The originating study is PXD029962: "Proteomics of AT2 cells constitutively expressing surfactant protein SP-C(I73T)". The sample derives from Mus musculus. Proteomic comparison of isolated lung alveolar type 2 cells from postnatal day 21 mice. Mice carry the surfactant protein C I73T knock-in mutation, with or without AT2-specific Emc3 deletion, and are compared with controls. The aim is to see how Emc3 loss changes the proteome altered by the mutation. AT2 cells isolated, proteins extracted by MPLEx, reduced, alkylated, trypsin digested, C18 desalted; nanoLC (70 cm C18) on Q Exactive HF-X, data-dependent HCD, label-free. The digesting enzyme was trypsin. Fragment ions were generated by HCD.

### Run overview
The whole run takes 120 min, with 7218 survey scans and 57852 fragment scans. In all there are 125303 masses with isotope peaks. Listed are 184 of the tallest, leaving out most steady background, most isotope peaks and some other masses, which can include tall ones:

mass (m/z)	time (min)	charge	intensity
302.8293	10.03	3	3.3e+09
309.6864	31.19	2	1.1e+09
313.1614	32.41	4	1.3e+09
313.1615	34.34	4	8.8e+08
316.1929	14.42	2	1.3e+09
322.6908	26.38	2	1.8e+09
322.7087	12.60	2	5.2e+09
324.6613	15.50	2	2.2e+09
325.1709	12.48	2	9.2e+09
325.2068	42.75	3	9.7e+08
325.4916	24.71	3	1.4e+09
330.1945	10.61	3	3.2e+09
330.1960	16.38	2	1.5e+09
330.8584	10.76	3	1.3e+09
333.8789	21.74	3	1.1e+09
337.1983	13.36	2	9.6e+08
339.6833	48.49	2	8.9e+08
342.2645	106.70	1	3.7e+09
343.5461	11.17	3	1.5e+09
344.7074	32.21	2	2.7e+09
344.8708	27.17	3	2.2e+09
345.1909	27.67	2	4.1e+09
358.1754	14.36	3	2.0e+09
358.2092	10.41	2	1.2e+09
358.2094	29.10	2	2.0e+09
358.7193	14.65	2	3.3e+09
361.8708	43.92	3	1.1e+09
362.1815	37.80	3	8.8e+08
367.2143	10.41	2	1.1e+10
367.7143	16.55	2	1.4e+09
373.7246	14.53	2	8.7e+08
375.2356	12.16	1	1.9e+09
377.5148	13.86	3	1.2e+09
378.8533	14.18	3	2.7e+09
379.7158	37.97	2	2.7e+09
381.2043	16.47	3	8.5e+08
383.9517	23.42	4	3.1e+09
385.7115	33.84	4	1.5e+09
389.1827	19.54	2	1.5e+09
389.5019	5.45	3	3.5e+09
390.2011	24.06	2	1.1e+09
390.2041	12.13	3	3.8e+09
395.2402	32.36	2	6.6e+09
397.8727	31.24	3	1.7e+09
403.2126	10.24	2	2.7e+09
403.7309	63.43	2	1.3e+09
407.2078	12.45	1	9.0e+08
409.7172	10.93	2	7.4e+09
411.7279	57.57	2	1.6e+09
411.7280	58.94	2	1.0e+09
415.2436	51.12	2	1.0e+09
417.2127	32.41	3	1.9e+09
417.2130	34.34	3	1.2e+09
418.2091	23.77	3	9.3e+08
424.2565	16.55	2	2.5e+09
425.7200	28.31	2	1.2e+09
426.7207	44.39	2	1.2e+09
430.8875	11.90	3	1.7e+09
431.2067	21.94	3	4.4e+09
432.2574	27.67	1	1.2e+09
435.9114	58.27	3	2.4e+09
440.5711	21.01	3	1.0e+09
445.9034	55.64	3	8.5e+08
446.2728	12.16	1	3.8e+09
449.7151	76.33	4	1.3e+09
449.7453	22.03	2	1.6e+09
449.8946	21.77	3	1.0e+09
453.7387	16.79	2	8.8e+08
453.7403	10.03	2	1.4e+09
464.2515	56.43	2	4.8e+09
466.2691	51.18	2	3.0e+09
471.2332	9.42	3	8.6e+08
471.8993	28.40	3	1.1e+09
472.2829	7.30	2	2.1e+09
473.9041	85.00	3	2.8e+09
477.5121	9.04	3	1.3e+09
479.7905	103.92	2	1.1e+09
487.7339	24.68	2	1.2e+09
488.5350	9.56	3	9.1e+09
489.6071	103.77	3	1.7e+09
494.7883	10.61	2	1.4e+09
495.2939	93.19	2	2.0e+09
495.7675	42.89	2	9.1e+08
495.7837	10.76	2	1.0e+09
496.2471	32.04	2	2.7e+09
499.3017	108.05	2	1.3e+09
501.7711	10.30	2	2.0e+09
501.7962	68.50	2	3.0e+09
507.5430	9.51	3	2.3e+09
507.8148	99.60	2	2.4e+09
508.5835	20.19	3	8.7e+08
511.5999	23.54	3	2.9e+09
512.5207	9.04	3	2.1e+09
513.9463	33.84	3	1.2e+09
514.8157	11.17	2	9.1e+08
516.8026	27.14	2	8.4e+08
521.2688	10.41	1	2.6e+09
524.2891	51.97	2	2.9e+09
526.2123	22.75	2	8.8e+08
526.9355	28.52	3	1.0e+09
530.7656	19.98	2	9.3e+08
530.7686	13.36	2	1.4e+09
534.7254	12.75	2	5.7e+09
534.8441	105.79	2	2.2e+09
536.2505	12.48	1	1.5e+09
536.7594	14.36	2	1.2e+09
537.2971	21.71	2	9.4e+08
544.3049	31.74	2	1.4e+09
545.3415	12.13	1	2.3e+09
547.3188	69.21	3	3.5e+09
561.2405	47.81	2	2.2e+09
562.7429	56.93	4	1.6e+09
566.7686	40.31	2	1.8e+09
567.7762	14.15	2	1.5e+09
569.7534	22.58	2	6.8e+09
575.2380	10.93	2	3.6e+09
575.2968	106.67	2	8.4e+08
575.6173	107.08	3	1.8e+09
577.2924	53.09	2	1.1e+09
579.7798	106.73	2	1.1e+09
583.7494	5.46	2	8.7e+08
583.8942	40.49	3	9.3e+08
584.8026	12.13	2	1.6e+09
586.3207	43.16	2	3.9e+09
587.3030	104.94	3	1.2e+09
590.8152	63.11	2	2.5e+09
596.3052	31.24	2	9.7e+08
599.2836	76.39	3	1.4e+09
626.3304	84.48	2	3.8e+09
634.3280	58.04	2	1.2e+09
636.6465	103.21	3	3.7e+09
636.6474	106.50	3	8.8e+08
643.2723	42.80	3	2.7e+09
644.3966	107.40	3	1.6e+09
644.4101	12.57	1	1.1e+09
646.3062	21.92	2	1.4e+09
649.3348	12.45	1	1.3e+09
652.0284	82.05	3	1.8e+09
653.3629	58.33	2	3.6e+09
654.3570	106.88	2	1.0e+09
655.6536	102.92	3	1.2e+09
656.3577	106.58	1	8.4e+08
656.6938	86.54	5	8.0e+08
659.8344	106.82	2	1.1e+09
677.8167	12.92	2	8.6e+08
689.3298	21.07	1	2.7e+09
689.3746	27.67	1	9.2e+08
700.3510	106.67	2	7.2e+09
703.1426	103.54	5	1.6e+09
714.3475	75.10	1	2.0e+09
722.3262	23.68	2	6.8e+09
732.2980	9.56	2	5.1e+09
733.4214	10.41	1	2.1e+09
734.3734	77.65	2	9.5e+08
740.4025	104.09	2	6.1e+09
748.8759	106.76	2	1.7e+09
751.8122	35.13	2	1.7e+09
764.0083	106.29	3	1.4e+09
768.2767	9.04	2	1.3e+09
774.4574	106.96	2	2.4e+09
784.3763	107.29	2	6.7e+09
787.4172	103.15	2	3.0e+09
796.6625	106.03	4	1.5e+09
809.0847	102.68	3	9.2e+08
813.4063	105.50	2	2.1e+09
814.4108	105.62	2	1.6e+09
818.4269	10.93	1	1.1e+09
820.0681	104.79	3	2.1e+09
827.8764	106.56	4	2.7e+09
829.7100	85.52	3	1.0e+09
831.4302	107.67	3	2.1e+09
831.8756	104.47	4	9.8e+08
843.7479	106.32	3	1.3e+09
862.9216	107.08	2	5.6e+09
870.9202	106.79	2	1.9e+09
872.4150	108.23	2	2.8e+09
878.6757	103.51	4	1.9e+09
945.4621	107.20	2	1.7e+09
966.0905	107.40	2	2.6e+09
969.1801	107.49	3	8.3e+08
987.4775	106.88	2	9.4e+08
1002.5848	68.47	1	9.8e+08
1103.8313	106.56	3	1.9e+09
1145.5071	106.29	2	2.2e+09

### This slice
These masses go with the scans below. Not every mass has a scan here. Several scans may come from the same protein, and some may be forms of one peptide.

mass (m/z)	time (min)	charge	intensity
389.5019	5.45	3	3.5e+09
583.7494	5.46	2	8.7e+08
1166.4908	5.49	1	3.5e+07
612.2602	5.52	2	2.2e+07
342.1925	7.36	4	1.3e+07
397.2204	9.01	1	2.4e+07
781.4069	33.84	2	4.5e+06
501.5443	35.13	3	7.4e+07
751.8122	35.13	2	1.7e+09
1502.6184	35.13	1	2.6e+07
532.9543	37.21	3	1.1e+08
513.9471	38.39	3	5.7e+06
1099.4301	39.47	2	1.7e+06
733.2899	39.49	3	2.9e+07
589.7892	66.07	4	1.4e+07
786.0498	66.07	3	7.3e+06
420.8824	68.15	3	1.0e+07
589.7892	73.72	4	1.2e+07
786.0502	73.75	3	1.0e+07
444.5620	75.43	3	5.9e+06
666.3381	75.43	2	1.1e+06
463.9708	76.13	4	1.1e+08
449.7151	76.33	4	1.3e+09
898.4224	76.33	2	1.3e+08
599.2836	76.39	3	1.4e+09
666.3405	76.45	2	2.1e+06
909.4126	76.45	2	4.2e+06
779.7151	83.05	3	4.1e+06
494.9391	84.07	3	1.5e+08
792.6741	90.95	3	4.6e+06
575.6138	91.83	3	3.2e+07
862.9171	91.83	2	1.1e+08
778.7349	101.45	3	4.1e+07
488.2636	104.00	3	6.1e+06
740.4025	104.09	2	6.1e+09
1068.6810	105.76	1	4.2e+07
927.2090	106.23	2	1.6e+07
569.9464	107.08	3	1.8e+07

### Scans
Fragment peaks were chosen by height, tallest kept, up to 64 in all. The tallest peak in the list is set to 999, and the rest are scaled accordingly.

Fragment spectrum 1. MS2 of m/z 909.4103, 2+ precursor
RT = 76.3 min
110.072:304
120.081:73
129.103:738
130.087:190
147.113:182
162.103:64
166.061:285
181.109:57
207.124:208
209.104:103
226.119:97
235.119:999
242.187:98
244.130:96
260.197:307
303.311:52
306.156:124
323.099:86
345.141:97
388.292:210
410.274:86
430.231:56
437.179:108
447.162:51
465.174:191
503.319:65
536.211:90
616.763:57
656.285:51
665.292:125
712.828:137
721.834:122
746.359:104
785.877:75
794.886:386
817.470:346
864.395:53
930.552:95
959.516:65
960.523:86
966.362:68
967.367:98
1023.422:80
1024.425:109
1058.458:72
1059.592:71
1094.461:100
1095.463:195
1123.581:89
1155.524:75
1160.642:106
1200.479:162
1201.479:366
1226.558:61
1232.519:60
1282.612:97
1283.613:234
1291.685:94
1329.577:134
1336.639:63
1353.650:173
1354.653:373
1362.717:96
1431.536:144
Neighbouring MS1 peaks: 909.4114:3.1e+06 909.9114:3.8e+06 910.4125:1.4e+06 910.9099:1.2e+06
Top hit: DDPHAC[Carbamidomethyl]YSTVFDKLK, carrying a sodium ion in place of a proton (+21.982 Da) at an undetermined site, 40%
Protein: Albumin (ALB, P02769, Bos taurus), a common contaminant, if the peptide is right
Fragment ions: imm. H = 110.07; imm. F = 120.08; y1-H2O+ = 129.10; y1-NH3+ = 130.09; y1+ = 147.11; y2-H2O+ = 242.19; y2+ = 260.20; internal PHA = 306.16; y3+ = 388.29; a4+ = 437.18; b4-H2O+ = 447.16; b4+ = 465.17; b5+ = 536.21; y13-NH3++ = 785.88; y8+ = 959.52; y10+ = 1282.61; y11+ = 1353.65

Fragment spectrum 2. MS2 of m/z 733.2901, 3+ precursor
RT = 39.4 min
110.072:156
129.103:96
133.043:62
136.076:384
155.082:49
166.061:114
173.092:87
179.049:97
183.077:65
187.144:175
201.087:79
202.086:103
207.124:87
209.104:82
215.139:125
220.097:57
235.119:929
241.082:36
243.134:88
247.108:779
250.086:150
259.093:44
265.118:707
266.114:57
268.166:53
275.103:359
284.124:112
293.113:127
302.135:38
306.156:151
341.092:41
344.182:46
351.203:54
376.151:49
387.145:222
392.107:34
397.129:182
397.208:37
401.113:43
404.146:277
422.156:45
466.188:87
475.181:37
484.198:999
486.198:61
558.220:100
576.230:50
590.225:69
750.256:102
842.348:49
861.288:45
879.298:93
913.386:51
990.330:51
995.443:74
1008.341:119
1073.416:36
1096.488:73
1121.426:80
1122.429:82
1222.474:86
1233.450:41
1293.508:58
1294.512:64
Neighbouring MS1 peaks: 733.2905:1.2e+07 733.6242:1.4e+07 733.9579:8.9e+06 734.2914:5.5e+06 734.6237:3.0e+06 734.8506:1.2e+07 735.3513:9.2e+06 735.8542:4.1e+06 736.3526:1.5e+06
Top hit: EYEATLEEC[Carbamidomethyl]C[Carbamidomethyl]AKDDPHAC[Carbamidomethyl], 99%
Protein: Albumin (ALB, P02769, Bos taurus), a common contaminant
Fragment ions: imm. H = 110.07; imm. C(cam) = 133.04; imm. Y = 136.08; internal AT-H2O = 155.08; internal AT = 173.09; y1+ = 179.05; internal EA-H2O = 183.08; internal TL-CO = 187.14; internal EA = 201.09; internal PH-CO = 207.12; internal HA = 209.10; internal TL = 215.14; internal PH = 235.12; internal EE-H2O = 241.08; internal LE = 243.13; y2+ = 250.09; internal EE = 259.09; a2+ = 265.12; b2-H2O+ = 275.10; internal EAT-H2O = 284.12; b2+ = 293.11; internal EAT = 302.14; internal PHA = 306.16; internal TLE = 344.18; y3+ = 387.15; internal C[Carbamidomethyl]C[Carbamidomethyl]A = 392.11; b3-H2O+ = 404.15; b3+ = 422.16; y4-H2O+ = 466.19; b4-H2O+ = 475.18; y4+ = 484.20; b5-H2O+ = 576.23; y7+ = 842.35; y8+ = 913.39; y9+ = 1073.42; y10+ = 1233.45

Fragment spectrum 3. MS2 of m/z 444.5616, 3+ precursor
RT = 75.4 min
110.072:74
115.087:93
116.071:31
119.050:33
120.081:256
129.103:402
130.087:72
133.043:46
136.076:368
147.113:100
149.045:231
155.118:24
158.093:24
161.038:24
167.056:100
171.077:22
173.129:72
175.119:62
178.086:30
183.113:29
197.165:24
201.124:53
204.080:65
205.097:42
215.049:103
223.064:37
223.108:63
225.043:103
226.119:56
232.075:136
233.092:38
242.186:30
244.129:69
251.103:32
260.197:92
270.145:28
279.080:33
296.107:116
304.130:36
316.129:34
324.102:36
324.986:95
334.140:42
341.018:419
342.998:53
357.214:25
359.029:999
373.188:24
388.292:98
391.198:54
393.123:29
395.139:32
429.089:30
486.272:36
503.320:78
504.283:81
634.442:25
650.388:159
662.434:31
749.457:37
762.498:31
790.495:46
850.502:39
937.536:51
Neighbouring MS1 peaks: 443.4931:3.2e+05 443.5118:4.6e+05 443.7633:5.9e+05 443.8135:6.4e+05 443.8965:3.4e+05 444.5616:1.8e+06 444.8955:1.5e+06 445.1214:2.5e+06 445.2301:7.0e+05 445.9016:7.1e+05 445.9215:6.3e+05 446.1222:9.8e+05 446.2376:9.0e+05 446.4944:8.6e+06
Top hit: AC[Carbamidomethyl]YSTVFDKLK, 99%
Protein: Albumin (ALB, P02769, Bos taurus), a common contaminant
Fragment ions: imm. F = 120.08; y1-H2O+ = 129.10; y1-NH3+ = 130.09; imm. C(cam) = 133.04; imm. Y = 136.08; y1+ = 147.11; a2+ = 204.08; b2+ = 232.08; y2-H2O+ = 242.19; y2+ = 260.20; internal DKL = 357.21; y3+ = 388.29; internal FDK = 391.20; b3+ = 395.14; y4+ = 503.32; internal FDKL = 504.28; y5+ = 650.39; y6+ = 749.46; y7+ = 850.50; y8+ = 937.54

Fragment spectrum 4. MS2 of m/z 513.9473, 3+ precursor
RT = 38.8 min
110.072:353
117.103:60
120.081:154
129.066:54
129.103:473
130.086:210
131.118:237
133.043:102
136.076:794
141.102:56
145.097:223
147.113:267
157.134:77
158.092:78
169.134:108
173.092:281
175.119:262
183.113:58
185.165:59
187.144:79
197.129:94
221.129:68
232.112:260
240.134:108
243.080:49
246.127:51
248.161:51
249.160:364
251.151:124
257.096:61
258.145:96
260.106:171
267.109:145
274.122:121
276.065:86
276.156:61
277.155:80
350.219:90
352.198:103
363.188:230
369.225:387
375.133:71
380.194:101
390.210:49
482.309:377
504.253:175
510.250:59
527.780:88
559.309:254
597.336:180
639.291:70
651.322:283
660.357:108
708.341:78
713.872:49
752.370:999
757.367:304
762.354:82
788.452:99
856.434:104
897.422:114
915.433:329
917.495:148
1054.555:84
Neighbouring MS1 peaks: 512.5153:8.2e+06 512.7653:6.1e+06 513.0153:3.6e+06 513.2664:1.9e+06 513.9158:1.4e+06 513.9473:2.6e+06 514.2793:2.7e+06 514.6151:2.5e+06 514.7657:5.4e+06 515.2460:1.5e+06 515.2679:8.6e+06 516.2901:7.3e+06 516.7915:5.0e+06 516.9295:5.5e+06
Top hit: LC[Carbamidomethyl]VLHEKTPVSEK, 99%
Protein: Albumin (ALB, P02769, Bos taurus), a common contaminant
Fragment ions: imm. H = 110.07; y1-H2O+ = 129.10; y1-NH3+ = 130.09; imm. C(cam) = 133.04; y1+ = 147.11; y3-H2O++ = 173.09; a2+ = 246.13; y2-H2O+ = 258.15; b2+ = 274.12; y2+ = 276.16; internal VLH = 350.22; y3+ = 363.19; internal LHE = 380.19; internal C[Carbamidomethyl]VLH = 510.25; y9++ = 527.78; y5+ = 559.31; y6+ = 660.36; y12++ = 713.87; b6+ = 752.37; y7+ = 788.45; y8+ = 917.50; y9+ = 1054.56

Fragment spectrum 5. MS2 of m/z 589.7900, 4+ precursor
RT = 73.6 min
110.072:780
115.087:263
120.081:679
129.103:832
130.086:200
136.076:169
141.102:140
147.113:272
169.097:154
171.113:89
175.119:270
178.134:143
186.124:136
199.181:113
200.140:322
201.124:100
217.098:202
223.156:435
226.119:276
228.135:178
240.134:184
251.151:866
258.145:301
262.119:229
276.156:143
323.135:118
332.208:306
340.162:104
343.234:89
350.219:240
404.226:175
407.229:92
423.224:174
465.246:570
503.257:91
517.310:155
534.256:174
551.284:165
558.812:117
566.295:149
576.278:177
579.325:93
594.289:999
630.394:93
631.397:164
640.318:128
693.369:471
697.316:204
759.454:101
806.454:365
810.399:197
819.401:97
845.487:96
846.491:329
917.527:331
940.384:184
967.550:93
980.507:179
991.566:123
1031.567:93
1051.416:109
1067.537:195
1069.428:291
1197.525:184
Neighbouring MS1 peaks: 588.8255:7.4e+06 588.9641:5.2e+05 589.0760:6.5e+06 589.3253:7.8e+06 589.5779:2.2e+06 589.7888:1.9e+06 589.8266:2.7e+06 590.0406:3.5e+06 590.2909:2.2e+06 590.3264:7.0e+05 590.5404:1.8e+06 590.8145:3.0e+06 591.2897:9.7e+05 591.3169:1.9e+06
Top hit: HLVDEPQNLIKQ[Deamidated]NC[Carbamidomethyl]DQFEK, 90% or HLVDEPQNLIKQN[Deamidated]C[Carbamidomethyl]DQFEK, 5%
Protein: Albumin (ALB, P02769, Bos taurus), a common contaminant
Fragment ions (top candidate): imm. H = 110.07; imm. F = 120.08; y1-H2O+ = 129.10; y1-NH3+ = 130.09; y1+ = 147.11; internal NL-CO = 200.14; a2+ = 223.16; internal PQ = 226.12; internal NL = 228.14; b2+ = 251.15; y2-H2O+ = 258.15; y2+ = 276.16; b3-H2O+ = 332.21; internal PQN = 340.16; b3+ = 350.22; y3+ = 423.22; b4+ = 465.25; y4-NH3+ = 534.26; y4+ = 551.28; a5+ = 566.30; b5-H2O+ = 576.28; b5+ = 594.29; b7+ = 819.40; y7+ = 940.38; y8-H2O+ = 1051.42; y8+ = 1069.43; y9+ = 1197.53

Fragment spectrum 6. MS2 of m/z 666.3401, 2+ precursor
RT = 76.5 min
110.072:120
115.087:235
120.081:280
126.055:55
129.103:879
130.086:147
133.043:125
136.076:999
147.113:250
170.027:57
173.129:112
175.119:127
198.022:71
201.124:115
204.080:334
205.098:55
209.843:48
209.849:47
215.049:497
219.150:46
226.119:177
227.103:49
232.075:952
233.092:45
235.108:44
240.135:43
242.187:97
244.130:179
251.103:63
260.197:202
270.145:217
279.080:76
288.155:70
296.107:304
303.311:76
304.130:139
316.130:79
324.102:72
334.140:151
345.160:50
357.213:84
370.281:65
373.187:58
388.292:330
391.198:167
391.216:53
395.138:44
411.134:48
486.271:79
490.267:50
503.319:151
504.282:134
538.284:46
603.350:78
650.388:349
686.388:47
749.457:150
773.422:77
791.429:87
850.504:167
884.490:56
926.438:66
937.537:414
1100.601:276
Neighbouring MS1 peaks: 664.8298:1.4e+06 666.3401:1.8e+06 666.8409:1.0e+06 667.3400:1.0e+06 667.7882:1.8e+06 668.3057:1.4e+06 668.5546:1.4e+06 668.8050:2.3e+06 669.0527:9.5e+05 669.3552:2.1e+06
Same neutral mass as scan 3, in a different charge state. Recurring here: scan 3's y1+, y2+, y3+, y4+, y5+, y6+, y7+ and y8+.
Top hit: AC[Carbamidomethyl]YSTVFDKLK, 99%
Protein: Albumin (ALB, P02769, Bos taurus), a common contaminant
Fragment ions: imm. F = 120.08; y1-H2O+ = 129.10; y1-NH3+ = 130.09; imm. C(cam) = 133.04; imm. Y = 136.08; y1+ = 147.11; internal TV-CO = 173.13; internal TV = 201.12; a2+ = 204.08; b2+ = 232.08; internal YS-H2O = 233.09; y2-H2O+ = 242.19; internal DK = 244.13; internal YS = 251.10; y2+ = 260.20; internal STV-H2O = 270.15; internal STV = 288.16; internal C[Carbamidomethyl]Y-CO = 296.11; internal C[Carbamidomethyl]Y = 324.10; internal DKL = 357.21; y3-H2O+ = 370.28; y3+ = 388.29; internal FDK = 391.20; b3+ = 395.14; internal C[Carbamidomethyl]YS = 411.13; internal VFDK = 490.27; y4+ = 503.32; internal FDKL = 504.28; y5+ = 650.39; y6+ = 749.46; y7+ = 850.50; y8+ = 937.54; y9+ = 1100.60

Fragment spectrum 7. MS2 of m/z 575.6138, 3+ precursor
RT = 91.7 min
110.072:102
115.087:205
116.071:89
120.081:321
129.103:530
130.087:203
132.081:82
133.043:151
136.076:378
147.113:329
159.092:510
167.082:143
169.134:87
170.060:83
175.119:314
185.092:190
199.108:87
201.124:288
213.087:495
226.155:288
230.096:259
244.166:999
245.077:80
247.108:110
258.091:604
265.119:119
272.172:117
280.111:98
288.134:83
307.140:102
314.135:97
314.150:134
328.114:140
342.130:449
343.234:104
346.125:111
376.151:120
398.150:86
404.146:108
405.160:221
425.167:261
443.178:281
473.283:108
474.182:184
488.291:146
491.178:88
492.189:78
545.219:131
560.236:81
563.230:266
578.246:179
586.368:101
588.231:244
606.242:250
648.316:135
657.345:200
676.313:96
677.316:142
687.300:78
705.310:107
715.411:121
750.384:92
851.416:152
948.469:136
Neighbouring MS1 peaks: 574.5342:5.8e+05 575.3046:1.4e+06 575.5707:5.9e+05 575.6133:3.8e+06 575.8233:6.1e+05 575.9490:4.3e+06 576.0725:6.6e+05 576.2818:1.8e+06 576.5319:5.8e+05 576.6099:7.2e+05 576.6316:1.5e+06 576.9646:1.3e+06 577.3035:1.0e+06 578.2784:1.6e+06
Top hit: PC[Carbamidomethyl]FSALTPDETYVPK, 99%
Protein: Albumin (ALB, P02769, Bos taurus), a common contaminant
Fragment ions: imm. F = 120.08; y1-H2O+ = 129.10; y1-NH3+ = 130.09; imm. C(cam) = 133.04; imm. Y = 136.08; y1+ = 147.11; y2-H2O+ = 226.16; a2+ = 230.10; y2+ = 244.17; b2+ = 258.09; internal TPD = 314.14; internal DET-H2O = 328.11; internal PDE = 342.13; y3+ = 343.23; internal DET = 346.13; b3+ = 405.16; internal TPDE = 443.18; b4-H2O+ = 474.18; y4-H2O+ = 488.29; b4+ = 492.19; b5-H2O+ = 545.22; b5+ = 563.23; internal PDETY = 606.24; a6+ = 648.32; b6+ = 676.31; internal PDETYV = 705.31; y7+ = 851.42; y8+ = 948.47

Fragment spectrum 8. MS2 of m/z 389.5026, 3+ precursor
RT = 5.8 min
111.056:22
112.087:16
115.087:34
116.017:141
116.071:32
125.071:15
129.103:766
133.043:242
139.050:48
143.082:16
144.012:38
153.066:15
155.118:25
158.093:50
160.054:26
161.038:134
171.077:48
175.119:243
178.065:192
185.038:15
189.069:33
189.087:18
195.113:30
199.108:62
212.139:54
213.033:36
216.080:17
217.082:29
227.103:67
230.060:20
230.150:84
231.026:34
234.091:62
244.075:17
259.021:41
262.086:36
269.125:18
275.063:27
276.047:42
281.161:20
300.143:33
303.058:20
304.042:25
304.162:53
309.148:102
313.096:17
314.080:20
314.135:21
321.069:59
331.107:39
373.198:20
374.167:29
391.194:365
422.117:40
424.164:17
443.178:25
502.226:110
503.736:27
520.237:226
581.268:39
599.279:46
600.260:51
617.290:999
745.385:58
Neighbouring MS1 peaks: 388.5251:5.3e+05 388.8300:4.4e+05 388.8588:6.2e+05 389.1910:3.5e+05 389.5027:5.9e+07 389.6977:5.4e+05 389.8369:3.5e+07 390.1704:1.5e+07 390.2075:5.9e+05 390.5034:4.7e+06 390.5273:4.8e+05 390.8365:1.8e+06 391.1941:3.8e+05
Top hit: C[Carbamidomethyl]C[Carbamidomethyl]TKPESER, 99%
Protein: Albumin (ALB, P02769, Bos taurus), a common contaminant
Fragment ions: imm. R-NH3 = 112.09; a1+ = 133.04; y1-NH3+ = 158.09; y1+ = 175.12; internal ES-CO = 189.09; internal PE-CO = 199.11; internal TK-H2O = 212.14; internal ES = 217.08; internal PE = 227.10; internal TK = 230.15; internal C[Carbamidomethyl]T-CO = 234.09; internal C[Carbamidomethyl]T-H2O = 244.08; internal C[Carbamidomethyl]T = 262.09; y5-H2O++ = 300.14; b2-H2O+ = 303.06; y2+ = 304.16; y5++ = 309.15; internal PES = 314.14; b2+ = 321.07; y6++ = 373.20; y3-NH3+ = 374.17; y3+ = 391.19; b3+ = 422.12; internal PESE = 443.18; y4-H2O+ = 502.23; y8++ = 503.74; y4+ = 520.24; y5-H2O+ = 599.28; y5-NH3+ = 600.26; y5+ = 617.29; y6+ = 745.39

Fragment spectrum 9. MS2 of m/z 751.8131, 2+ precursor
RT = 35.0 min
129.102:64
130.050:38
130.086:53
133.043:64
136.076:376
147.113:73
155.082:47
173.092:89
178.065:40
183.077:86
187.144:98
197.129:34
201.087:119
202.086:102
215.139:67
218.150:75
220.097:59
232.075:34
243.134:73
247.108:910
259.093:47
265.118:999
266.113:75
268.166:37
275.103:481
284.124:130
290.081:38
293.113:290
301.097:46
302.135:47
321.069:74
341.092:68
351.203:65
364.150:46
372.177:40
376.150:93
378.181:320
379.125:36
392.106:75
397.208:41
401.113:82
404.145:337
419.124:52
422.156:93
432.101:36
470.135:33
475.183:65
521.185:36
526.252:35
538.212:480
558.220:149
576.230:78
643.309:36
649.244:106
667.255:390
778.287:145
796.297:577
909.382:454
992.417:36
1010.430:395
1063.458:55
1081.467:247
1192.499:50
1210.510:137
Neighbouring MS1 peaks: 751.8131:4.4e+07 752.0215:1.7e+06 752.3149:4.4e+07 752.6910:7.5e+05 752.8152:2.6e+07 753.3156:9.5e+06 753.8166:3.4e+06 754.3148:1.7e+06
Compared with scan 2, this peptide measures about 695.24 Da lighter. Shared peaks include that scan's b2+ and b3+. Shifted by that mass: that scan's y7+ to 147.11 (y1+ here), y8+ to 218.15 (y2+ here), y9+ to 378.18 (y3+ here), y10+ to 538.21 (y4+ here).
Top hit: EYEATLEEC[Carbamidomethyl]C[Carbamidomethyl]AK, 99%
Protein: Albumin (ALB, P02769, Bos taurus), a common contaminant
Fragment ions: y1-H2O+ = 129.10; y1-NH3+ = 130.09; imm. C(cam) = 133.04; imm. Y = 136.08; y1+ = 147.11; internal AT-H2O = 155.08; internal AT = 173.09; internal EA-H2O = 183.08; internal TL-CO = 187.14; internal TL-H2O = 197.13; internal EA = 201.09; internal TL = 215.14; y2+ = 218.15; internal C[Carbamidomethyl]A = 232.08; internal LE = 243.13; internal EE = 259.09; a2+ = 265.12; b2-H2O+ = 275.10; internal EAT-H2O = 284.12; internal EC[Carbamidomethyl] = 290.08; b2+ = 293.11; internal EAT = 302.14; internal C[Carbamidomethyl]C[Carbamidomethyl] = 321.07; internal YEA = 364.15; internal LEE = 372.18; y3+ = 378.18; internal C[Carbamidomethyl]C[Carbamidomethyl]A = 392.11; internal EEC[Carbamidomethyl]-H2O = 401.11; b3-H2O+ = 404.15; internal EEC[Carbamidomethyl] = 419.12; b3+ = 422.16; b4-H2O+ = 475.18; y4-NH3+ = 521.19; y4+ = 538.21; b5-H2O+ = 576.23; y5-H2O+ = 649.24; y5+ = 667.26; y6-H2O+ = 778.29; y6+ = 796.30; y7+ = 909.38; y8-H2O+ = 992.42; y8+ = 1010.43; y9-H2O+ = 1063.46; y9+ = 1081.47; y10-H2O+ = 1192.50; y10+ = 1210.51

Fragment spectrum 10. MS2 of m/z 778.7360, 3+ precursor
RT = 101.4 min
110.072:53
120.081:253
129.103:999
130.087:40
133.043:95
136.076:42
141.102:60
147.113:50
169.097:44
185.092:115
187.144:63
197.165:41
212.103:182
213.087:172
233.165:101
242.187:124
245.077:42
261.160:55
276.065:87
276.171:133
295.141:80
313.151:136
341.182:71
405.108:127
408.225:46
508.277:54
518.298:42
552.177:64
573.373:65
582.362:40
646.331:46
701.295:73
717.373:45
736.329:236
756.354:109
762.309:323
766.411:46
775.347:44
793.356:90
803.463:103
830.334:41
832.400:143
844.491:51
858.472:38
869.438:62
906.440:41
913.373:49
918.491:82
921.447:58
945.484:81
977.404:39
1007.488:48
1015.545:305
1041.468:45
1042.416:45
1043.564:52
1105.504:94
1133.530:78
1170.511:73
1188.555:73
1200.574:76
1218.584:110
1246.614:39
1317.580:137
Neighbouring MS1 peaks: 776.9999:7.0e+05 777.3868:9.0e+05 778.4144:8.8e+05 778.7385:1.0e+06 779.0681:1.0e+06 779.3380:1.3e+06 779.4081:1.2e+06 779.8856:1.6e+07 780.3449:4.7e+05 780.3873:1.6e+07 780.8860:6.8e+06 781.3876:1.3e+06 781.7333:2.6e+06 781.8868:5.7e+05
Top hit: LFTFHADIC[Carbamidomethyl]TLPDTEK[Carbamidomethyl]QIK, 70%
Protein: Albumin (ALB, P02769, Bos taurus), a common contaminant, if the peptide is right
Fragment ions: imm. H = 110.07; imm. F = 120.08; y1-H2O+ = 129.10; y1-NH3+ = 130.09; imm. C(cam) = 133.04; y1+ = 147.11; a2+ = 233.17; y2-H2O+ = 242.19; b2+ = 261.16; y8++ = 508.28; y4+ = 573.37; b5+ = 646.33; b6+ = 717.37; internal PDTEK[Carbamidomethyl]Q = 756.35; y6+ = 803.46; b7+ = 832.40; y7+ = 918.49; b8+ = 945.48; y8+ = 1015.55; b10-H2O+ = 1188.56

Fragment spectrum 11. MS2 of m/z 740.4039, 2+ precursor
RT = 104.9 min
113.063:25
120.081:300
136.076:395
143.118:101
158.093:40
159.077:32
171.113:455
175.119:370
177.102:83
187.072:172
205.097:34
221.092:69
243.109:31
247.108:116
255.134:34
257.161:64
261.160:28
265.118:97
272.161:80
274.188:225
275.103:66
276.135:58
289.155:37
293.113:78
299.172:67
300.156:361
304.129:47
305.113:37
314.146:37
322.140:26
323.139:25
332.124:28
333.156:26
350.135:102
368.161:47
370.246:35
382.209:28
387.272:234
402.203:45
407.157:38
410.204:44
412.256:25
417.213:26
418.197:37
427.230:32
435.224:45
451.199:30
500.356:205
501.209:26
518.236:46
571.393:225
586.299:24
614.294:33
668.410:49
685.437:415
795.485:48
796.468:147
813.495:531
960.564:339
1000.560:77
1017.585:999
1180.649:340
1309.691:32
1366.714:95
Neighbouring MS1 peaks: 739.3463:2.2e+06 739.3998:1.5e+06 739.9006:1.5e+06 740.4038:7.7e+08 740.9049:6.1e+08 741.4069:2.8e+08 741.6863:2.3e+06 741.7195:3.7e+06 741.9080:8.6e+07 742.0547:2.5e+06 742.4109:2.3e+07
Top hit: LGEYGFQNAILVR, 50% or LGEYGFQNALIVR, 50%
Protein: Albumin (ALB, P02769, Bos taurus), a common contaminant
Fragment ions (top candidate): imm. F = 120.08; imm. Y = 136.08; a2+ = 143.12; y1-NH3+ = 158.09; internal GE-CO = 159.08; b2+ = 171.11; y1+ = 175.12; internal GF-CO = 177.10; internal GE = 187.07; internal GF = 205.10; internal YG = 221.09; internal QN = 243.11; y2-NH3+ = 257.16; internal EY-CO = 265.12; a3+ = 272.16; y2+ = 274.19; internal EY-H2O = 275.10; internal FQ = 276.14; internal EY = 293.11; internal NAI = 299.17; b3+ = 300.16; internal QNA = 314.15; internal GEY-H2O = 332.12; internal GFQ = 333.16; internal GEY = 350.14; internal YGF = 368.16; y3-NH3+ = 370.25; y3+ = 387.27; internal GEYG = 407.16; internal NAIL = 412.26; internal QNAI = 427.23; y4+ = 500.36; y5+ = 571.39; y6-NH3+ = 668.41; y6+ = 685.44; y7-NH3+ = 796.47; y7+ = 813.50; y8+ = 960.56; y9-NH3+ = 1000.56; y9+ = 1017.59; y10+ = 1180.65; y11+ = 1309.69; y12+ = 1366.71

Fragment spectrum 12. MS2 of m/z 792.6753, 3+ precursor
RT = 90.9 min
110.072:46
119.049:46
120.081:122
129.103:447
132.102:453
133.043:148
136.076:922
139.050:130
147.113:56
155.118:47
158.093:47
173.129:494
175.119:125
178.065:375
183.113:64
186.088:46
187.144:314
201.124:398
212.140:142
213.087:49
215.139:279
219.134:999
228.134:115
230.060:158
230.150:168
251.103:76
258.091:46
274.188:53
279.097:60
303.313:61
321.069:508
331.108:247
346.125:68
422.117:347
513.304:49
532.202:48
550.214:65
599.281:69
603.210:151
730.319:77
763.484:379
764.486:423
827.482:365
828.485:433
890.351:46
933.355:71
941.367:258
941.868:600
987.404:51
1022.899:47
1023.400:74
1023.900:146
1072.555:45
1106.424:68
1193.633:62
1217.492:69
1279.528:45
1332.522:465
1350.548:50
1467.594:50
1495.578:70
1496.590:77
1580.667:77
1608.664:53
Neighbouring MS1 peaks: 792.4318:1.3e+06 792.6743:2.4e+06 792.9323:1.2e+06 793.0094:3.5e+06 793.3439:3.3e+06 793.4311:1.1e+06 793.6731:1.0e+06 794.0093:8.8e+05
Top hit: C[Carbamidomethyl]C[Carbamidomethyl]TKPESERMPC[Carbamidomethyl]TEDYLSL, 90%
Protein: Albumin (ALB, P02769, Bos taurus), a common contaminant
Fragment ions: y1+ = 132.10; a1+ = 133.04; imm. Y = 136.08; y2-H2O+ = 201.12; y2+ = 219.13; b2+ = 321.07; internal ESE = 346.13; b3+ = 422.12; b4-H2O+ = 532.20; b4+ = 550.21; internal PESER = 599.28; internal PC[Carbamidomethyl]TED = 603.21; internal PESERM = 730.32; b15++ = 941.37; b16++ = 1022.90; b16++ isotope = 1023.40; b16++ 2nd isotope = 1023.90; b10+ = 1279.53

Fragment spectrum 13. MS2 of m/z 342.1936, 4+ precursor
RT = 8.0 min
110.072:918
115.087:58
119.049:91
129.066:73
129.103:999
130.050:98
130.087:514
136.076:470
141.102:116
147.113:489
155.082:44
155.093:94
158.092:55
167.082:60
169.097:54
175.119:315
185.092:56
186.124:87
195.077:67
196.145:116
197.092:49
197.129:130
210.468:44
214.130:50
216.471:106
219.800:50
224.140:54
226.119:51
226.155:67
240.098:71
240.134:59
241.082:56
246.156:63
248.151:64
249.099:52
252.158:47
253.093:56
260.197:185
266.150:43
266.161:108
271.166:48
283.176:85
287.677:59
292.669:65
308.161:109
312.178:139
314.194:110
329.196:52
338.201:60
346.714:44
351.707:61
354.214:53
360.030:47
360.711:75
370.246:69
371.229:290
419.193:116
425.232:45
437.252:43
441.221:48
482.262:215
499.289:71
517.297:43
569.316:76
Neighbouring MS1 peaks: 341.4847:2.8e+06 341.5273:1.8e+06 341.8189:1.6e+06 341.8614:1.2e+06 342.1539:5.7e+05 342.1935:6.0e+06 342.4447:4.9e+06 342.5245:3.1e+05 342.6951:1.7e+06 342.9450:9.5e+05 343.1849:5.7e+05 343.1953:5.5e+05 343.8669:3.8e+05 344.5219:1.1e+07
Top hit: HKPK[Carbamidomethyl]ATEEQLK, 50% or [Carbamidomethyl]-HKPKATEEQLK, 5% or HK[Carbamidomethyl]PKATEEQLK, 5%
Protein: Albumin (ALB, P02769, Bos taurus), a common contaminant, if the peptide is right
Fragment ions (top candidate): imm. H = 110.07; y1-H2O+ = 129.10; y1-NH3+ = 130.09; y1+ = 147.11; b2-H2O+ = 248.15; y2+ = 260.20; b2+ = 266.16; b6-H2O++ = 351.71; internal PK[Carbamidomethyl]A = 354.21; b6++ = 360.71; y3-H2O+ = 370.25; y3-NH3+ = 371.23; b7++ = 425.23; y4-H2O+ = 499.29; y4+ = 517.30

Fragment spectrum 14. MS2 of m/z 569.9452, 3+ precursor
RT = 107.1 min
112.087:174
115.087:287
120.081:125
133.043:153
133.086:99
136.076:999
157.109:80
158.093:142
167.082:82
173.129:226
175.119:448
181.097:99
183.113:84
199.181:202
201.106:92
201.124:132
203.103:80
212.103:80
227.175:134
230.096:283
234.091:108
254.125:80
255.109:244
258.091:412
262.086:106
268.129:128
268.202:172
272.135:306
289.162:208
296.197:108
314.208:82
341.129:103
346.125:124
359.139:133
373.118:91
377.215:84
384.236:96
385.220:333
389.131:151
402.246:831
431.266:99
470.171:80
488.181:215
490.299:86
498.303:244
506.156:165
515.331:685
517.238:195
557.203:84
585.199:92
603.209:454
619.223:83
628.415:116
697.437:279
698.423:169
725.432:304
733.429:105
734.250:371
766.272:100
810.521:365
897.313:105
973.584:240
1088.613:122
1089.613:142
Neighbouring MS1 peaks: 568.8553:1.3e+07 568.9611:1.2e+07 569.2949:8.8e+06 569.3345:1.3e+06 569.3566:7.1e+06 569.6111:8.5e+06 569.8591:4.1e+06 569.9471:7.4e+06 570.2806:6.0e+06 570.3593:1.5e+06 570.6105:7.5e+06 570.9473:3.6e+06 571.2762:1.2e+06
Top hit: no reliable match

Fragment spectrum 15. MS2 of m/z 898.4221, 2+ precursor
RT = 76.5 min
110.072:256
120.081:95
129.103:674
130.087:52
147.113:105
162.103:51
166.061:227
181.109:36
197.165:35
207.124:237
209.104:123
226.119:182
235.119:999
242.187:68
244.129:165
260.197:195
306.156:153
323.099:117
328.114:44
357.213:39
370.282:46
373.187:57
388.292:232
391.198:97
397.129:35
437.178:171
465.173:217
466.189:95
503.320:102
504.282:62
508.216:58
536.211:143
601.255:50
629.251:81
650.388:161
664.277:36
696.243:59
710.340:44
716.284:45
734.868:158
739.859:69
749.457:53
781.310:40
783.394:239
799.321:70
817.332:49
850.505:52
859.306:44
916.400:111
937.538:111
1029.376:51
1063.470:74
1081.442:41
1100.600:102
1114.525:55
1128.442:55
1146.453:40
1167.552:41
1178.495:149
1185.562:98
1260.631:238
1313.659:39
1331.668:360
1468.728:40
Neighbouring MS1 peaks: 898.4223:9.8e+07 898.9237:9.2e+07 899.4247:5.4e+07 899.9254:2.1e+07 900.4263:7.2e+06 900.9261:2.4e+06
Against scan 6, this peptide measures about 464.16 Da heavier. Shared peaks include scan 6's y2+, y3+, y4+, y5+, y6+, y7+, y8+ and y9+. Moved by the same mass: scan 6's b2+ to 696.24 (b6+ here), b3+ to 859.31 (b7+ here).
Top hit: DDPHAC[Carbamidomethyl]YSTVFDKLK, 99%
Protein: Albumin (ALB, P02769, Bos taurus), a common contaminant
Fragment ions: imm. H = 110.07; imm. F = 120.08; y1-H2O+ = 129.10; y1-NH3+ = 130.09; y1+ = 147.11; internal HA-CO = 181.11; internal PH-CO = 207.12; internal HA = 209.10; internal PH = 235.12; y2-H2O+ = 242.19; internal DK = 244.13; y2+ = 260.20; internal PHA = 306.16; b3+ = 328.11; internal DKL = 357.21; y3-H2O+ = 370.28; y3+ = 388.29; internal FDK = 391.20; a4+ = 437.18; b4+ = 465.17; internal PHAC[Carbamidomethyl] = 466.19; y4+ = 503.32; internal FDKL = 504.28; a5+ = 508.22; b5+ = 536.21; internal PHAC[Carbamidomethyl]Y = 629.25; y5+ = 650.39; b6+ = 696.24; internal PHAC[Carbamidomethyl]YS = 716.28; y12++ = 734.87; y6+ = 749.46; y13++ = 783.39; y7+ = 850.51; b7+ = 859.31; y8+ = 937.54; b9-H2O+ = 1029.38; y9+ = 1100.60; b10-H2O+ = 1128.44; b10+ = 1146.45; y10+ = 1260.63; y11-H2O+ = 1313.66; y11+ = 1331.67; y12+ = 1468.73

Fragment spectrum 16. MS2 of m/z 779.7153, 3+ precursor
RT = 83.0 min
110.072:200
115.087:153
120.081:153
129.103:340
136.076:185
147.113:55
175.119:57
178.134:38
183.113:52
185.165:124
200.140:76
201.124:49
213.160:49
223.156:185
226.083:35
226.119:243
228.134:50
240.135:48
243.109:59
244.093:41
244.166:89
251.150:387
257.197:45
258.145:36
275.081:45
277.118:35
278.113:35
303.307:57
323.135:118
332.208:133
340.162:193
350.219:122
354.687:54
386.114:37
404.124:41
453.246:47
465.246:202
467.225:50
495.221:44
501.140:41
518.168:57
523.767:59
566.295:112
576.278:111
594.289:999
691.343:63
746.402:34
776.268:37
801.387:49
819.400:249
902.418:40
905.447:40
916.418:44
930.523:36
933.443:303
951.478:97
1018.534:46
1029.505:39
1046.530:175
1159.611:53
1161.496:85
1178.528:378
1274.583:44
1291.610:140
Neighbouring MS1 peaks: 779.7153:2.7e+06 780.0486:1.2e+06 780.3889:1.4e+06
Compared with scan 5, this peptide measures about 19.01 Da lighter. The peaks in common include scan 5's b2+, b3+, b4+, b5+, b7+ and y1+. Shifted by that mass: that scan's y9+ to 1178.53.
Top hit: HLVDEPQNLIKQNC[Carbamidomethyl]DQFE[Dehydrated]K, 80% or HLVDEPQNLIKQNC[Carbamidomethyl]D[Dehydrated]QFEK, 5%
Protein: Albumin (ALB, P02769, Bos taurus), a common contaminant
Fragment ions (top candidate): imm. H = 110.07; imm. F = 120.08; y1-H2O+ = 129.10; y1+ = 147.11; internal LV-CO = 185.17; internal NL-CO = 200.14; internal LV = 213.16; a2+ = 223.16; internal PQ = 226.12; internal NL = 228.13; y2-H2O+ = 240.14; internal QN = 243.11; internal DQ = 244.09; b2+ = 251.15; y2+ = 258.15; internal NC[Carbamidomethyl] = 275.08; b3-H2O+ = 332.21; internal PQN = 340.16; b3+ = 350.22; internal C[Carbamidomethyl]DQ = 404.12; internal PQNL = 453.25; b4+ = 465.25; b8++ = 467.23; internal QNC[Carbamidomethyl]D = 518.17; b9++ = 523.77; a5+ = 566.30; b5-H2O+ = 576.28; b5+ = 594.29; b6+ = 691.34; b7-H2O+ = 801.39; b7+ = 819.40; a8+ = 905.45; b8-NH3+ = 916.42; b8+ = 933.44; a9+ = 1018.53; b9-NH3+ = 1029.51; b9+ = 1046.53; b10+ = 1159.61; y9-NH3+ = 1161.50; y9+ = 1178.53; y10-NH3+ = 1274.58; y10+ = 1291.61

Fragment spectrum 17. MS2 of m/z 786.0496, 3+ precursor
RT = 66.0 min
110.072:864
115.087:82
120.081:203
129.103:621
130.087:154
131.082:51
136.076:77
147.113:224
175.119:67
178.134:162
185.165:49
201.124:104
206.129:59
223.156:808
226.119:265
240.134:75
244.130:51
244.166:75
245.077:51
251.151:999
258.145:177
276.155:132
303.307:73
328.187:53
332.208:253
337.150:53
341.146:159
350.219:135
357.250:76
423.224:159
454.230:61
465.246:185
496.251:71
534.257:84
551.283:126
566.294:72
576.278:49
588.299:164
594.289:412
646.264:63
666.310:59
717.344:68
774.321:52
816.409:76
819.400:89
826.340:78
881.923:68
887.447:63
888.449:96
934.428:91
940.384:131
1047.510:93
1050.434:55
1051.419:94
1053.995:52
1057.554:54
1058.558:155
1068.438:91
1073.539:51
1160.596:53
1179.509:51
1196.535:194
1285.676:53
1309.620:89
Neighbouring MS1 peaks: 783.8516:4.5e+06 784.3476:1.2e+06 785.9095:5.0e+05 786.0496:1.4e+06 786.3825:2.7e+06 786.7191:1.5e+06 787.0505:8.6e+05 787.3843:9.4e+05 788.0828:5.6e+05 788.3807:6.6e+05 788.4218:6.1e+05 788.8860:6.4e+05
Same neutral mass as scan 5, in a different charge state, but 8 min earlier. A modification may sit on another residue here, which would move the fragments between the two sites. Recurring here: that scan's b4+, b5+, b7+, y1+, y2+, y3+, y4+ and y7+.
Top hit: HLVDEPQN[Deamidated]LIKQNC[Carbamidomethyl]DQFEK, 95%
Protein: Albumin (ALB, P02769, Bos taurus), a common contaminant
Fragment ions: imm. H = 110.07; imm. F = 120.08; y1-H2O+ = 129.10; y1-NH3+ = 130.09; y1+ = 147.11; a2+ = 223.16; internal PQ = 226.12; internal DE = 245.08; b2+ = 251.15; y2-H2O+ = 258.15; y2+ = 276.16; internal LVD = 328.19; b3-H2O+ = 332.21; internal PQN[Deamidated] = 341.15; b3+ = 350.22; y3+ = 423.22; internal PQN[Deamidated]L = 454.23; b4+ = 465.25; y4-NH3+ = 534.26; y4+ = 551.28; a5+ = 566.29; b5-H2O+ = 576.28; b5+ = 594.29; y5+ = 666.31; b7+ = 819.40; y6+ = 826.34; y14++ = 881.92; b8+ = 934.43; y7+ = 940.38; b9+ = 1047.51; y8-H2O+ = 1050.43; y8-NH3+ = 1051.42; y8+ = 1068.44; b10+ = 1160.60; y9-NH3+ = 1179.51; y9+ = 1196.54; y10+ = 1309.62

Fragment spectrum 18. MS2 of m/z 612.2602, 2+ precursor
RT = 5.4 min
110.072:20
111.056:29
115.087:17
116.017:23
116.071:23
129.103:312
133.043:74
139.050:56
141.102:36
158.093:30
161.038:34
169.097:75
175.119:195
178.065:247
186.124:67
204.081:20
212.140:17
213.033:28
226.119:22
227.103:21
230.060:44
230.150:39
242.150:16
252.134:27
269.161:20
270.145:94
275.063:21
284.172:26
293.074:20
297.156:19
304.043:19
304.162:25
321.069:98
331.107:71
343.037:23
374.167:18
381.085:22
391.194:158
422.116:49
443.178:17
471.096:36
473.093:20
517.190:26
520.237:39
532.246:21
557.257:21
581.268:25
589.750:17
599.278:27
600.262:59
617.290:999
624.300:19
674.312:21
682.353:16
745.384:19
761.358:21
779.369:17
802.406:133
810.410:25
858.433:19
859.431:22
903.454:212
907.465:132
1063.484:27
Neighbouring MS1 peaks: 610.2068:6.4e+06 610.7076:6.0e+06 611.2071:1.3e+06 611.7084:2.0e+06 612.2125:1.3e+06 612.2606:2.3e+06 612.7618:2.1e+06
Against scan 8, the neutral mass is about 57.02 Da heavier. The peaks in common include scan 8's b2+, b3+, y1+, y2+, y3+, y4+ and y5+. Shifted by that mass, divided by the ion's charge: that scan's y6+ to 802.41, y8++ to 532.25.
Top hit: C[Carbamidomethyl]C[Carbamidomethyl]TK[Carbamidomethyl]PESER, 75%
Protein: Albumin (ALB, P02769, Bos taurus), a common contaminant, if the peptide is right
Fragment ions: a1+ = 133.04; y1-NH3+ = 158.09; y1+ = 175.12; internal PE = 227.10; a2+ = 293.07; y2+ = 304.16; b2+ = 321.07; y3-NH3+ = 374.17; y3+ = 391.19; b3+ = 422.12; internal PESE = 443.18; y4+ = 520.24; y8++ = 532.25; y5-H2O+ = 599.28; y5-NH3+ = 600.26; y5+ = 617.29; y6+ = 802.41; y7+ = 903.45; y8+ = 1063.48

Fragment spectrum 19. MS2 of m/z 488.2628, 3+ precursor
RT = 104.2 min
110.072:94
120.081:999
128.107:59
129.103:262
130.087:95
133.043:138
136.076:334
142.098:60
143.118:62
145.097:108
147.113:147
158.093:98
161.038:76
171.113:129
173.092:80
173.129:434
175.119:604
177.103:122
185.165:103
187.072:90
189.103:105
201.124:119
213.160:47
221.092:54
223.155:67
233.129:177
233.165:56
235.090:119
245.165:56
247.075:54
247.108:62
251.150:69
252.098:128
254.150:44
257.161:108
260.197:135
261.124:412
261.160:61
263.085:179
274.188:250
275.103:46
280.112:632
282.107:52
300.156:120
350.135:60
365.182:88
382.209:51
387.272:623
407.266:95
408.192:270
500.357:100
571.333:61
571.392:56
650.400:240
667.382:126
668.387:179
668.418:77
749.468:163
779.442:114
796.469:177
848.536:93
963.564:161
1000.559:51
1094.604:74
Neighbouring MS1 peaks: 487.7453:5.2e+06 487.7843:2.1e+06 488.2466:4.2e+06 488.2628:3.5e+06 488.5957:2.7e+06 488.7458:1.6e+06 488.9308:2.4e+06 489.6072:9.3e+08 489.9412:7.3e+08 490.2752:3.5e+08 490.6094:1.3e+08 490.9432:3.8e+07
Top hit: LGEYGFQN[Ammonia-loss]AILVR, 55% or LGEYGFQ[Ammonia-loss]NAILVR, 10% or LGEYGFQ[Ammonia-loss]NALIVR, 10%
Protein: Albumin (ALB, P02769, Bos taurus), a common contaminant, if the peptide is right
Fragment ions (top candidate): imm. F = 120.08; imm. Y = 136.08; a2+ = 143.12; y1-NH3+ = 158.09; b2+ = 171.11; y1+ = 175.12; y2-NH3+ = 257.16; y2+ = 274.19; b3+ = 300.16; internal GEY = 350.14; y3+ = 387.27; y4+ = 500.36; y5+ = 571.39; y7-NH3+ = 779.44; y7+ = 796.47; y9+ = 1000.56

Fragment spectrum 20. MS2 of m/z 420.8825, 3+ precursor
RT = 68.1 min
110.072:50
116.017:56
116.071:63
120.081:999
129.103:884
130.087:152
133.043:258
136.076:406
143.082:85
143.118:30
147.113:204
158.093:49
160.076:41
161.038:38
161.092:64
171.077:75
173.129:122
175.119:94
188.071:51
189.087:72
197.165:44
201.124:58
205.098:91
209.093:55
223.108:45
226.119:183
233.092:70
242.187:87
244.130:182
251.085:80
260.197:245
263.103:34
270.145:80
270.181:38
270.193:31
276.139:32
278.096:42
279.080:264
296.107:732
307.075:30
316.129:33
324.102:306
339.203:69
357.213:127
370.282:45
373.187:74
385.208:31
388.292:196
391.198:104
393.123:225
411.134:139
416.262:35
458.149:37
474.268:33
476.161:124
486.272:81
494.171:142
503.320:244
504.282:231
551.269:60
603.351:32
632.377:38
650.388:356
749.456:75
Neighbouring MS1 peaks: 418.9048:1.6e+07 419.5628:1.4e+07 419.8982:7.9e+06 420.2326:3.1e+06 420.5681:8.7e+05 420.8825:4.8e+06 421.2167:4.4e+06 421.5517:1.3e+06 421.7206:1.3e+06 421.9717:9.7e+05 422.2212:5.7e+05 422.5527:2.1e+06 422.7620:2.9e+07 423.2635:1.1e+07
Against scan 3, the neutral mass is about 71.04 Da lighter. The peaks in common include that scan's y1+, y2+, y3+, y4+, y5+ and y6+. Moved by the same mass: scan 3's b3+ to 324.10 (b2+ here).
Top hit: C[Carbamidomethyl]YSTVFDKLK, 99%
Protein: Albumin (ALB, P02769, Bos taurus), a common contaminant
Fragment ions: imm. F = 120.08; y1-H2O+ = 129.10; y1-NH3+ = 130.09; a1+ = 133.04; imm. Y = 136.08; y1+ = 147.11; internal ST-CO = 161.09; internal ST-H2O = 171.08; internal TV-CO = 173.13; internal ST = 189.09; internal TV = 201.12; y2-H2O+ = 242.19; internal DK = 244.13; y2+ = 260.20; internal FD = 263.10; a2+ = 296.11; b2+ = 324.10; internal DKL = 357.21; y3-H2O+ = 370.28; y3+ = 388.29; internal FDK = 391.20; b3-H2O+ = 393.12; b3+ = 411.13; b4-H2O+ = 494.17; y4+ = 503.32; internal FDKL = 504.28; y5-H2O+ = 632.38; y5+ = 650.39; y6+ = 749.46

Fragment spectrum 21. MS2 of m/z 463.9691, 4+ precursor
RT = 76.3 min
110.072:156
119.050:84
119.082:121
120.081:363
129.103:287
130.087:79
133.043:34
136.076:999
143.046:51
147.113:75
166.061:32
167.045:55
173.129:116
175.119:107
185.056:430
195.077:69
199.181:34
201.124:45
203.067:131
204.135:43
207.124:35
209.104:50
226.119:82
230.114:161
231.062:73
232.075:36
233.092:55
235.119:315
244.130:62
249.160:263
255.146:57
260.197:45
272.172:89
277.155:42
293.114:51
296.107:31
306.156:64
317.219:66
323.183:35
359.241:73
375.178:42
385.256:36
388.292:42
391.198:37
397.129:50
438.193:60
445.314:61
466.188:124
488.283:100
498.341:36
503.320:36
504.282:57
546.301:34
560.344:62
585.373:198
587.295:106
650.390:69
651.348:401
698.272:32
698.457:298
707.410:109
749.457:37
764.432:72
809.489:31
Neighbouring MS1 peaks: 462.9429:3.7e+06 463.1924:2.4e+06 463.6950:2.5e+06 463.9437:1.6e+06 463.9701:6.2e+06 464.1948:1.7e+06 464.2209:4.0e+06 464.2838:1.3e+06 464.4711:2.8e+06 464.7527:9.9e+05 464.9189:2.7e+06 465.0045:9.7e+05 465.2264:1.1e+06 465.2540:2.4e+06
Top hit: DDPH[Carbamidomethyl]AC[Carbamidomethyl]YSTVFDKLK, 40% or DDPHAC[Carbamidomethyl]YSTVFDK[Carbamidomethyl]LK, 10% or [Carbamidomethyl]-DDPHAC[Carbamidomethyl]YSTVFDKLK, 10%
Protein: Albumin (ALB, P02769, Bos taurus), a common contaminant, if the peptide is right
Fragment ions (top candidate): imm. H = 110.07; imm. F = 120.08; y1-H2O+ = 129.10; y1-NH3+ = 130.09; imm. C(cam) = 133.04; imm. Y = 136.08; y1+ = 147.11; a2+ = 203.07; b2+ = 231.06; y2+ = 260.20; y3+ = 388.29; internal FDK = 391.20; y4+ = 503.32; internal FDKL = 504.28; y5+ = 650.39; y6+ = 749.46

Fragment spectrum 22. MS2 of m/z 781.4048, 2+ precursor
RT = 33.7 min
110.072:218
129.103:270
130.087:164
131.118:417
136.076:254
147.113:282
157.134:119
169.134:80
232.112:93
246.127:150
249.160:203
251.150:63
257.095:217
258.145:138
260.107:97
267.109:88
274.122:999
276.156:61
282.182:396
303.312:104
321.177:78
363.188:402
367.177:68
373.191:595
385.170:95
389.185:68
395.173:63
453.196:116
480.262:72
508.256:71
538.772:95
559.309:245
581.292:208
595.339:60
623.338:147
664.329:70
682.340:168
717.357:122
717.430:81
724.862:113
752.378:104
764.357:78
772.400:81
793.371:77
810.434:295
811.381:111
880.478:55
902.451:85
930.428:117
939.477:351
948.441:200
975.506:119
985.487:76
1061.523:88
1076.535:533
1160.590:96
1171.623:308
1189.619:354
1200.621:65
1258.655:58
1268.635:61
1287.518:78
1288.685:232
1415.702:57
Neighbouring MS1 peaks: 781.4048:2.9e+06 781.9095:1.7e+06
Relative to scan 4, this peptide measures about 21.97 Da heavier. The peaks in common include that scan's b2+, b6+ and y1+. Moved by the same mass: that scan's y3+ to 385.17, y5+ to 581.29, y6+ to 682.34, y7+ to 810.43, y8+ to 939.48.
Top hit: LC[Carbamidomethyl]VLHEKTPVSEK + a sodium ion in place of a proton (+21.982 Da) (site open), 90%
Protein: Albumin (ALB, P02769, Bos taurus), a common contaminant
Fragment ions: imm. H = 110.07; y1-H2O+ = 129.10; y1-NH3+ = 130.09; y1+ = 147.11; internal C[Carbamidomethyl]V-CO = 232.11; a2+ = 246.13; internal LH = 251.15; internal EK = 258.15; internal C[Carbamidomethyl]V = 260.11; internal HE = 267.11; b2+ = 274.12; b3+ = 373.19; y3+ = 385.17; y9++ = 538.77; y5+ = 581.29; a5+ = 595.34; b5+ = 623.34; y6-H2O+ = 664.33; y6+ = 682.34; y12++ = 724.86; b6+ = 752.38; p-H2O++ = 772.40; y7+ = 810.43; b7+ = 880.48; y8+ = 939.48; y9+ = 1076.54; y10+ = 1189.62; y11+ = 1288.69; b12+ = 1415.70

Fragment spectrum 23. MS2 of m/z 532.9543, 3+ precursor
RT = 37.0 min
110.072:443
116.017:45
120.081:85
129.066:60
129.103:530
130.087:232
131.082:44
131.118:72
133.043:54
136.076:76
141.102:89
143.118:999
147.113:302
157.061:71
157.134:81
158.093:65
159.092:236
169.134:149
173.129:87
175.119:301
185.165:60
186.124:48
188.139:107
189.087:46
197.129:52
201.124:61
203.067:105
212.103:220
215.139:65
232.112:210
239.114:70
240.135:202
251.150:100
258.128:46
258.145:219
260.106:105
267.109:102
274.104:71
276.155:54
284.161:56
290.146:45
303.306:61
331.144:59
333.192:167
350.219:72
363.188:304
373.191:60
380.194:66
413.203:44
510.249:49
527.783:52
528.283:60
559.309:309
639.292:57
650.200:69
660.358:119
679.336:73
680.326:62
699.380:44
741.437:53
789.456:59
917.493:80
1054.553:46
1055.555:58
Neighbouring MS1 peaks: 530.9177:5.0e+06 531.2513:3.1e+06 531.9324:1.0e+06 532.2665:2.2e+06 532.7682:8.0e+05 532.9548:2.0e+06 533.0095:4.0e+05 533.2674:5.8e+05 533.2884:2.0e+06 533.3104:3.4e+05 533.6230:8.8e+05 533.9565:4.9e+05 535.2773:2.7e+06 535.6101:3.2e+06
Against scan 4, the neutral mass is about 57.02 Da heavier. Recurring here: that scan's y1+, y2+, y3+, y5+, y6+, y8+, y9+ and y9++. Shifted by that mass: scan 4's b2+ to 331.14.
Top hit: [Carbamidomethyl]-LC[Carbamidomethyl]VLHEKTPVSEK, 70%
Protein: Albumin (ALB, P02769, Bos taurus), a common contaminant, if the peptide is right
Fragment ions: imm. H = 110.07; y1-H2O+ = 129.10; y1-NH3+ = 130.09; imm. C(cam) = 133.04; a1+ = 143.12; y1+ = 147.11; y2-H2O+ = 258.15; y2+ = 276.16; internal PVS = 284.16; b2+ = 331.14; internal VLH = 350.22; y3+ = 363.19; internal C[Carbamidomethyl]VL = 373.19; internal LHE = 380.19; internal PVSE = 413.20; internal C[Carbamidomethyl]VLH = 510.25; y9++ = 527.78; y9++ isotope = 528.28; y5+ = 559.31; y6+ = 660.36; y8+ = 917.49; y9+ = 1054.55; y9+ isotope = 1055.56

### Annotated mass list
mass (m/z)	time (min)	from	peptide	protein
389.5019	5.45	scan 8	C[Carbamidomethyl]C[Carbamidomethyl]TKPESER	ALB of Bos taurus, a contaminant
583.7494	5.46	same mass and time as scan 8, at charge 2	C[Carbamidomethyl]C[Carbamidomethyl]TKPESER	ALB of Bos taurus, a contaminant
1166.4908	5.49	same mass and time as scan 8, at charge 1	C[Carbamidomethyl]C[Carbamidomethyl]TKPESER	ALB of Bos taurus, a contaminant
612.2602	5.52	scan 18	C[Carbamidomethyl]C[Carbamidomethyl]TK[Carbamidomethyl]PESER (uncertain)	ALB of Bos taurus, a contaminant, if the peptide is right
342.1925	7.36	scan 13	HKPK[Carbamidomethyl]ATEEQLK (uncertain)	ALB of Bos taurus, a contaminant, if the peptide is right
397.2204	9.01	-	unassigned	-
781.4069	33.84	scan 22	LC[Carbamidomethyl]VLHEKTPVSEK plus a sodium ion in place of a proton (+21.982 Da), site not determined	ALB of Bos taurus, a contaminant
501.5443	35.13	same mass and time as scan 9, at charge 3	EYEATLEEC[Carbamidomethyl]C[Carbamidomethyl]AK	ALB of Bos taurus, a contaminant
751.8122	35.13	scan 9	EYEATLEEC[Carbamidomethyl]C[Carbamidomethyl]AK	ALB of Bos taurus, a contaminant
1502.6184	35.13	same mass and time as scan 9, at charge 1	EYEATLEEC[Carbamidomethyl]C[Carbamidomethyl]AK	ALB of Bos taurus, a contaminant
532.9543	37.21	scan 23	[Carbamidomethyl]-LC[Carbamidomethyl]VLHEKTPVSEK (uncertain)	ALB of Bos taurus, a contaminant, if the peptide is right
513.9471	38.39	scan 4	LC[Carbamidomethyl]VLHEKTPVSEK	ALB of Bos taurus, a contaminant
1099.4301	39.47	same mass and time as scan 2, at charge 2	EYEATLEEC[Carbamidomethyl]C[Carbamidomethyl]AKDDPHAC[Carbamidomethyl]	ALB of Bos taurus, a contaminant
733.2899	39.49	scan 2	EYEATLEEC[Carbamidomethyl]C[Carbamidomethyl]AKDDPHAC[Carbamidomethyl]	ALB of Bos taurus, a contaminant
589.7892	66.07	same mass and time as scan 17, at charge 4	HLVDEPQN[Deamidated]LIKQNC[Carbamidomethyl]DQFEK	ALB of Bos taurus, a contaminant
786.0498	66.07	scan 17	HLVDEPQN[Deamidated]LIKQNC[Carbamidomethyl]DQFEK	ALB of Bos taurus, a contaminant
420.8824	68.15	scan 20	C[Carbamidomethyl]YSTVFDKLK	ALB of Bos taurus, a contaminant
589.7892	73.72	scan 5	HLVDEPQNLIKQ[Deamidated]NC[Carbamidomethyl]DQFEK (site uncertain)	ALB of Bos taurus, a contaminant
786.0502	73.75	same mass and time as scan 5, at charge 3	HLVDEPQNLIKQ[Deamidated]NC[Carbamidomethyl]DQFEK (site uncertain)	ALB of Bos taurus, a contaminant
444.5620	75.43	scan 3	AC[Carbamidomethyl]YSTVFDKLK	ALB of Bos taurus, a contaminant
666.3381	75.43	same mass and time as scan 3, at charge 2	AC[Carbamidomethyl]YSTVFDKLK	ALB of Bos taurus, a contaminant
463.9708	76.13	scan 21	DDPH[Carbamidomethyl]AC[Carbamidomethyl]YSTVFDKLK (only a guess)	ALB of Bos taurus, a contaminant, if the peptide is right
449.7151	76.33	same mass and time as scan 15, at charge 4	DDPHAC[Carbamidomethyl]YSTVFDKLK	ALB of Bos taurus, a contaminant
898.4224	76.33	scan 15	DDPHAC[Carbamidomethyl]YSTVFDKLK	ALB of Bos taurus, a contaminant
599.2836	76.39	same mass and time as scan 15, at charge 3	DDPHAC[Carbamidomethyl]YSTVFDKLK	ALB of Bos taurus, a contaminant
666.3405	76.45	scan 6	AC[Carbamidomethyl]YSTVFDKLK	ALB of Bos taurus, a contaminant
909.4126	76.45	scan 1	DDPHAC[Carbamidomethyl]YSTVFDKLK plus a sodium ion in place of a proton (+21.982 Da), site not determined (only a guess)	ALB of Bos taurus, a contaminant, if the peptide is right
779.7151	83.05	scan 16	HLVDEPQNLIKQNC[Carbamidomethyl]DQFE[Dehydrated]K (site uncertain)	ALB of Bos taurus, a contaminant
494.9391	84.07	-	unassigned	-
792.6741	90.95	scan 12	C[Carbamidomethyl]C[Carbamidomethyl]TKPESERMPC[Carbamidomethyl]TEDYLSL	ALB of Bos taurus, a contaminant
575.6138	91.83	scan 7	PC[Carbamidomethyl]FSALTPDETYVPK	ALB of Bos taurus, a contaminant
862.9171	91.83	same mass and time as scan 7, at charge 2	PC[Carbamidomethyl]FSALTPDETYVPK	ALB of Bos taurus, a contaminant
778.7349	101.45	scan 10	LFTFHADIC[Carbamidomethyl]TLPDTEK[Carbamidomethyl]QIK (uncertain)	ALB of Bos taurus, a contaminant, if the peptide is right
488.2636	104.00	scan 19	LGEYGFQN[Ammonia-loss]AILVR (uncertain)	ALB of Bos taurus, a contaminant, if the peptide is right
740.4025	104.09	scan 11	LGEYGFQNAILVR (I or L uncertain)	ALB of Bos taurus, a contaminant
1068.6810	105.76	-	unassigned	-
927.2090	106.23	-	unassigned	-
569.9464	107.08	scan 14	unassigned	-

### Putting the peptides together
- Scans 2, 3, 4, 5, 6, 7, 8, 9, 11, 12, 15, 16, 17, 20 and 22: 11 peptides of Albumin (ALB, P02769, Bos taurus), a common contaminant. These scans cover residues 375-433, 460-478, 483-495 and 509-523 of its 607 residues. Scans 1, 10, 13, 18, 19, 21 and 23 may belong here too.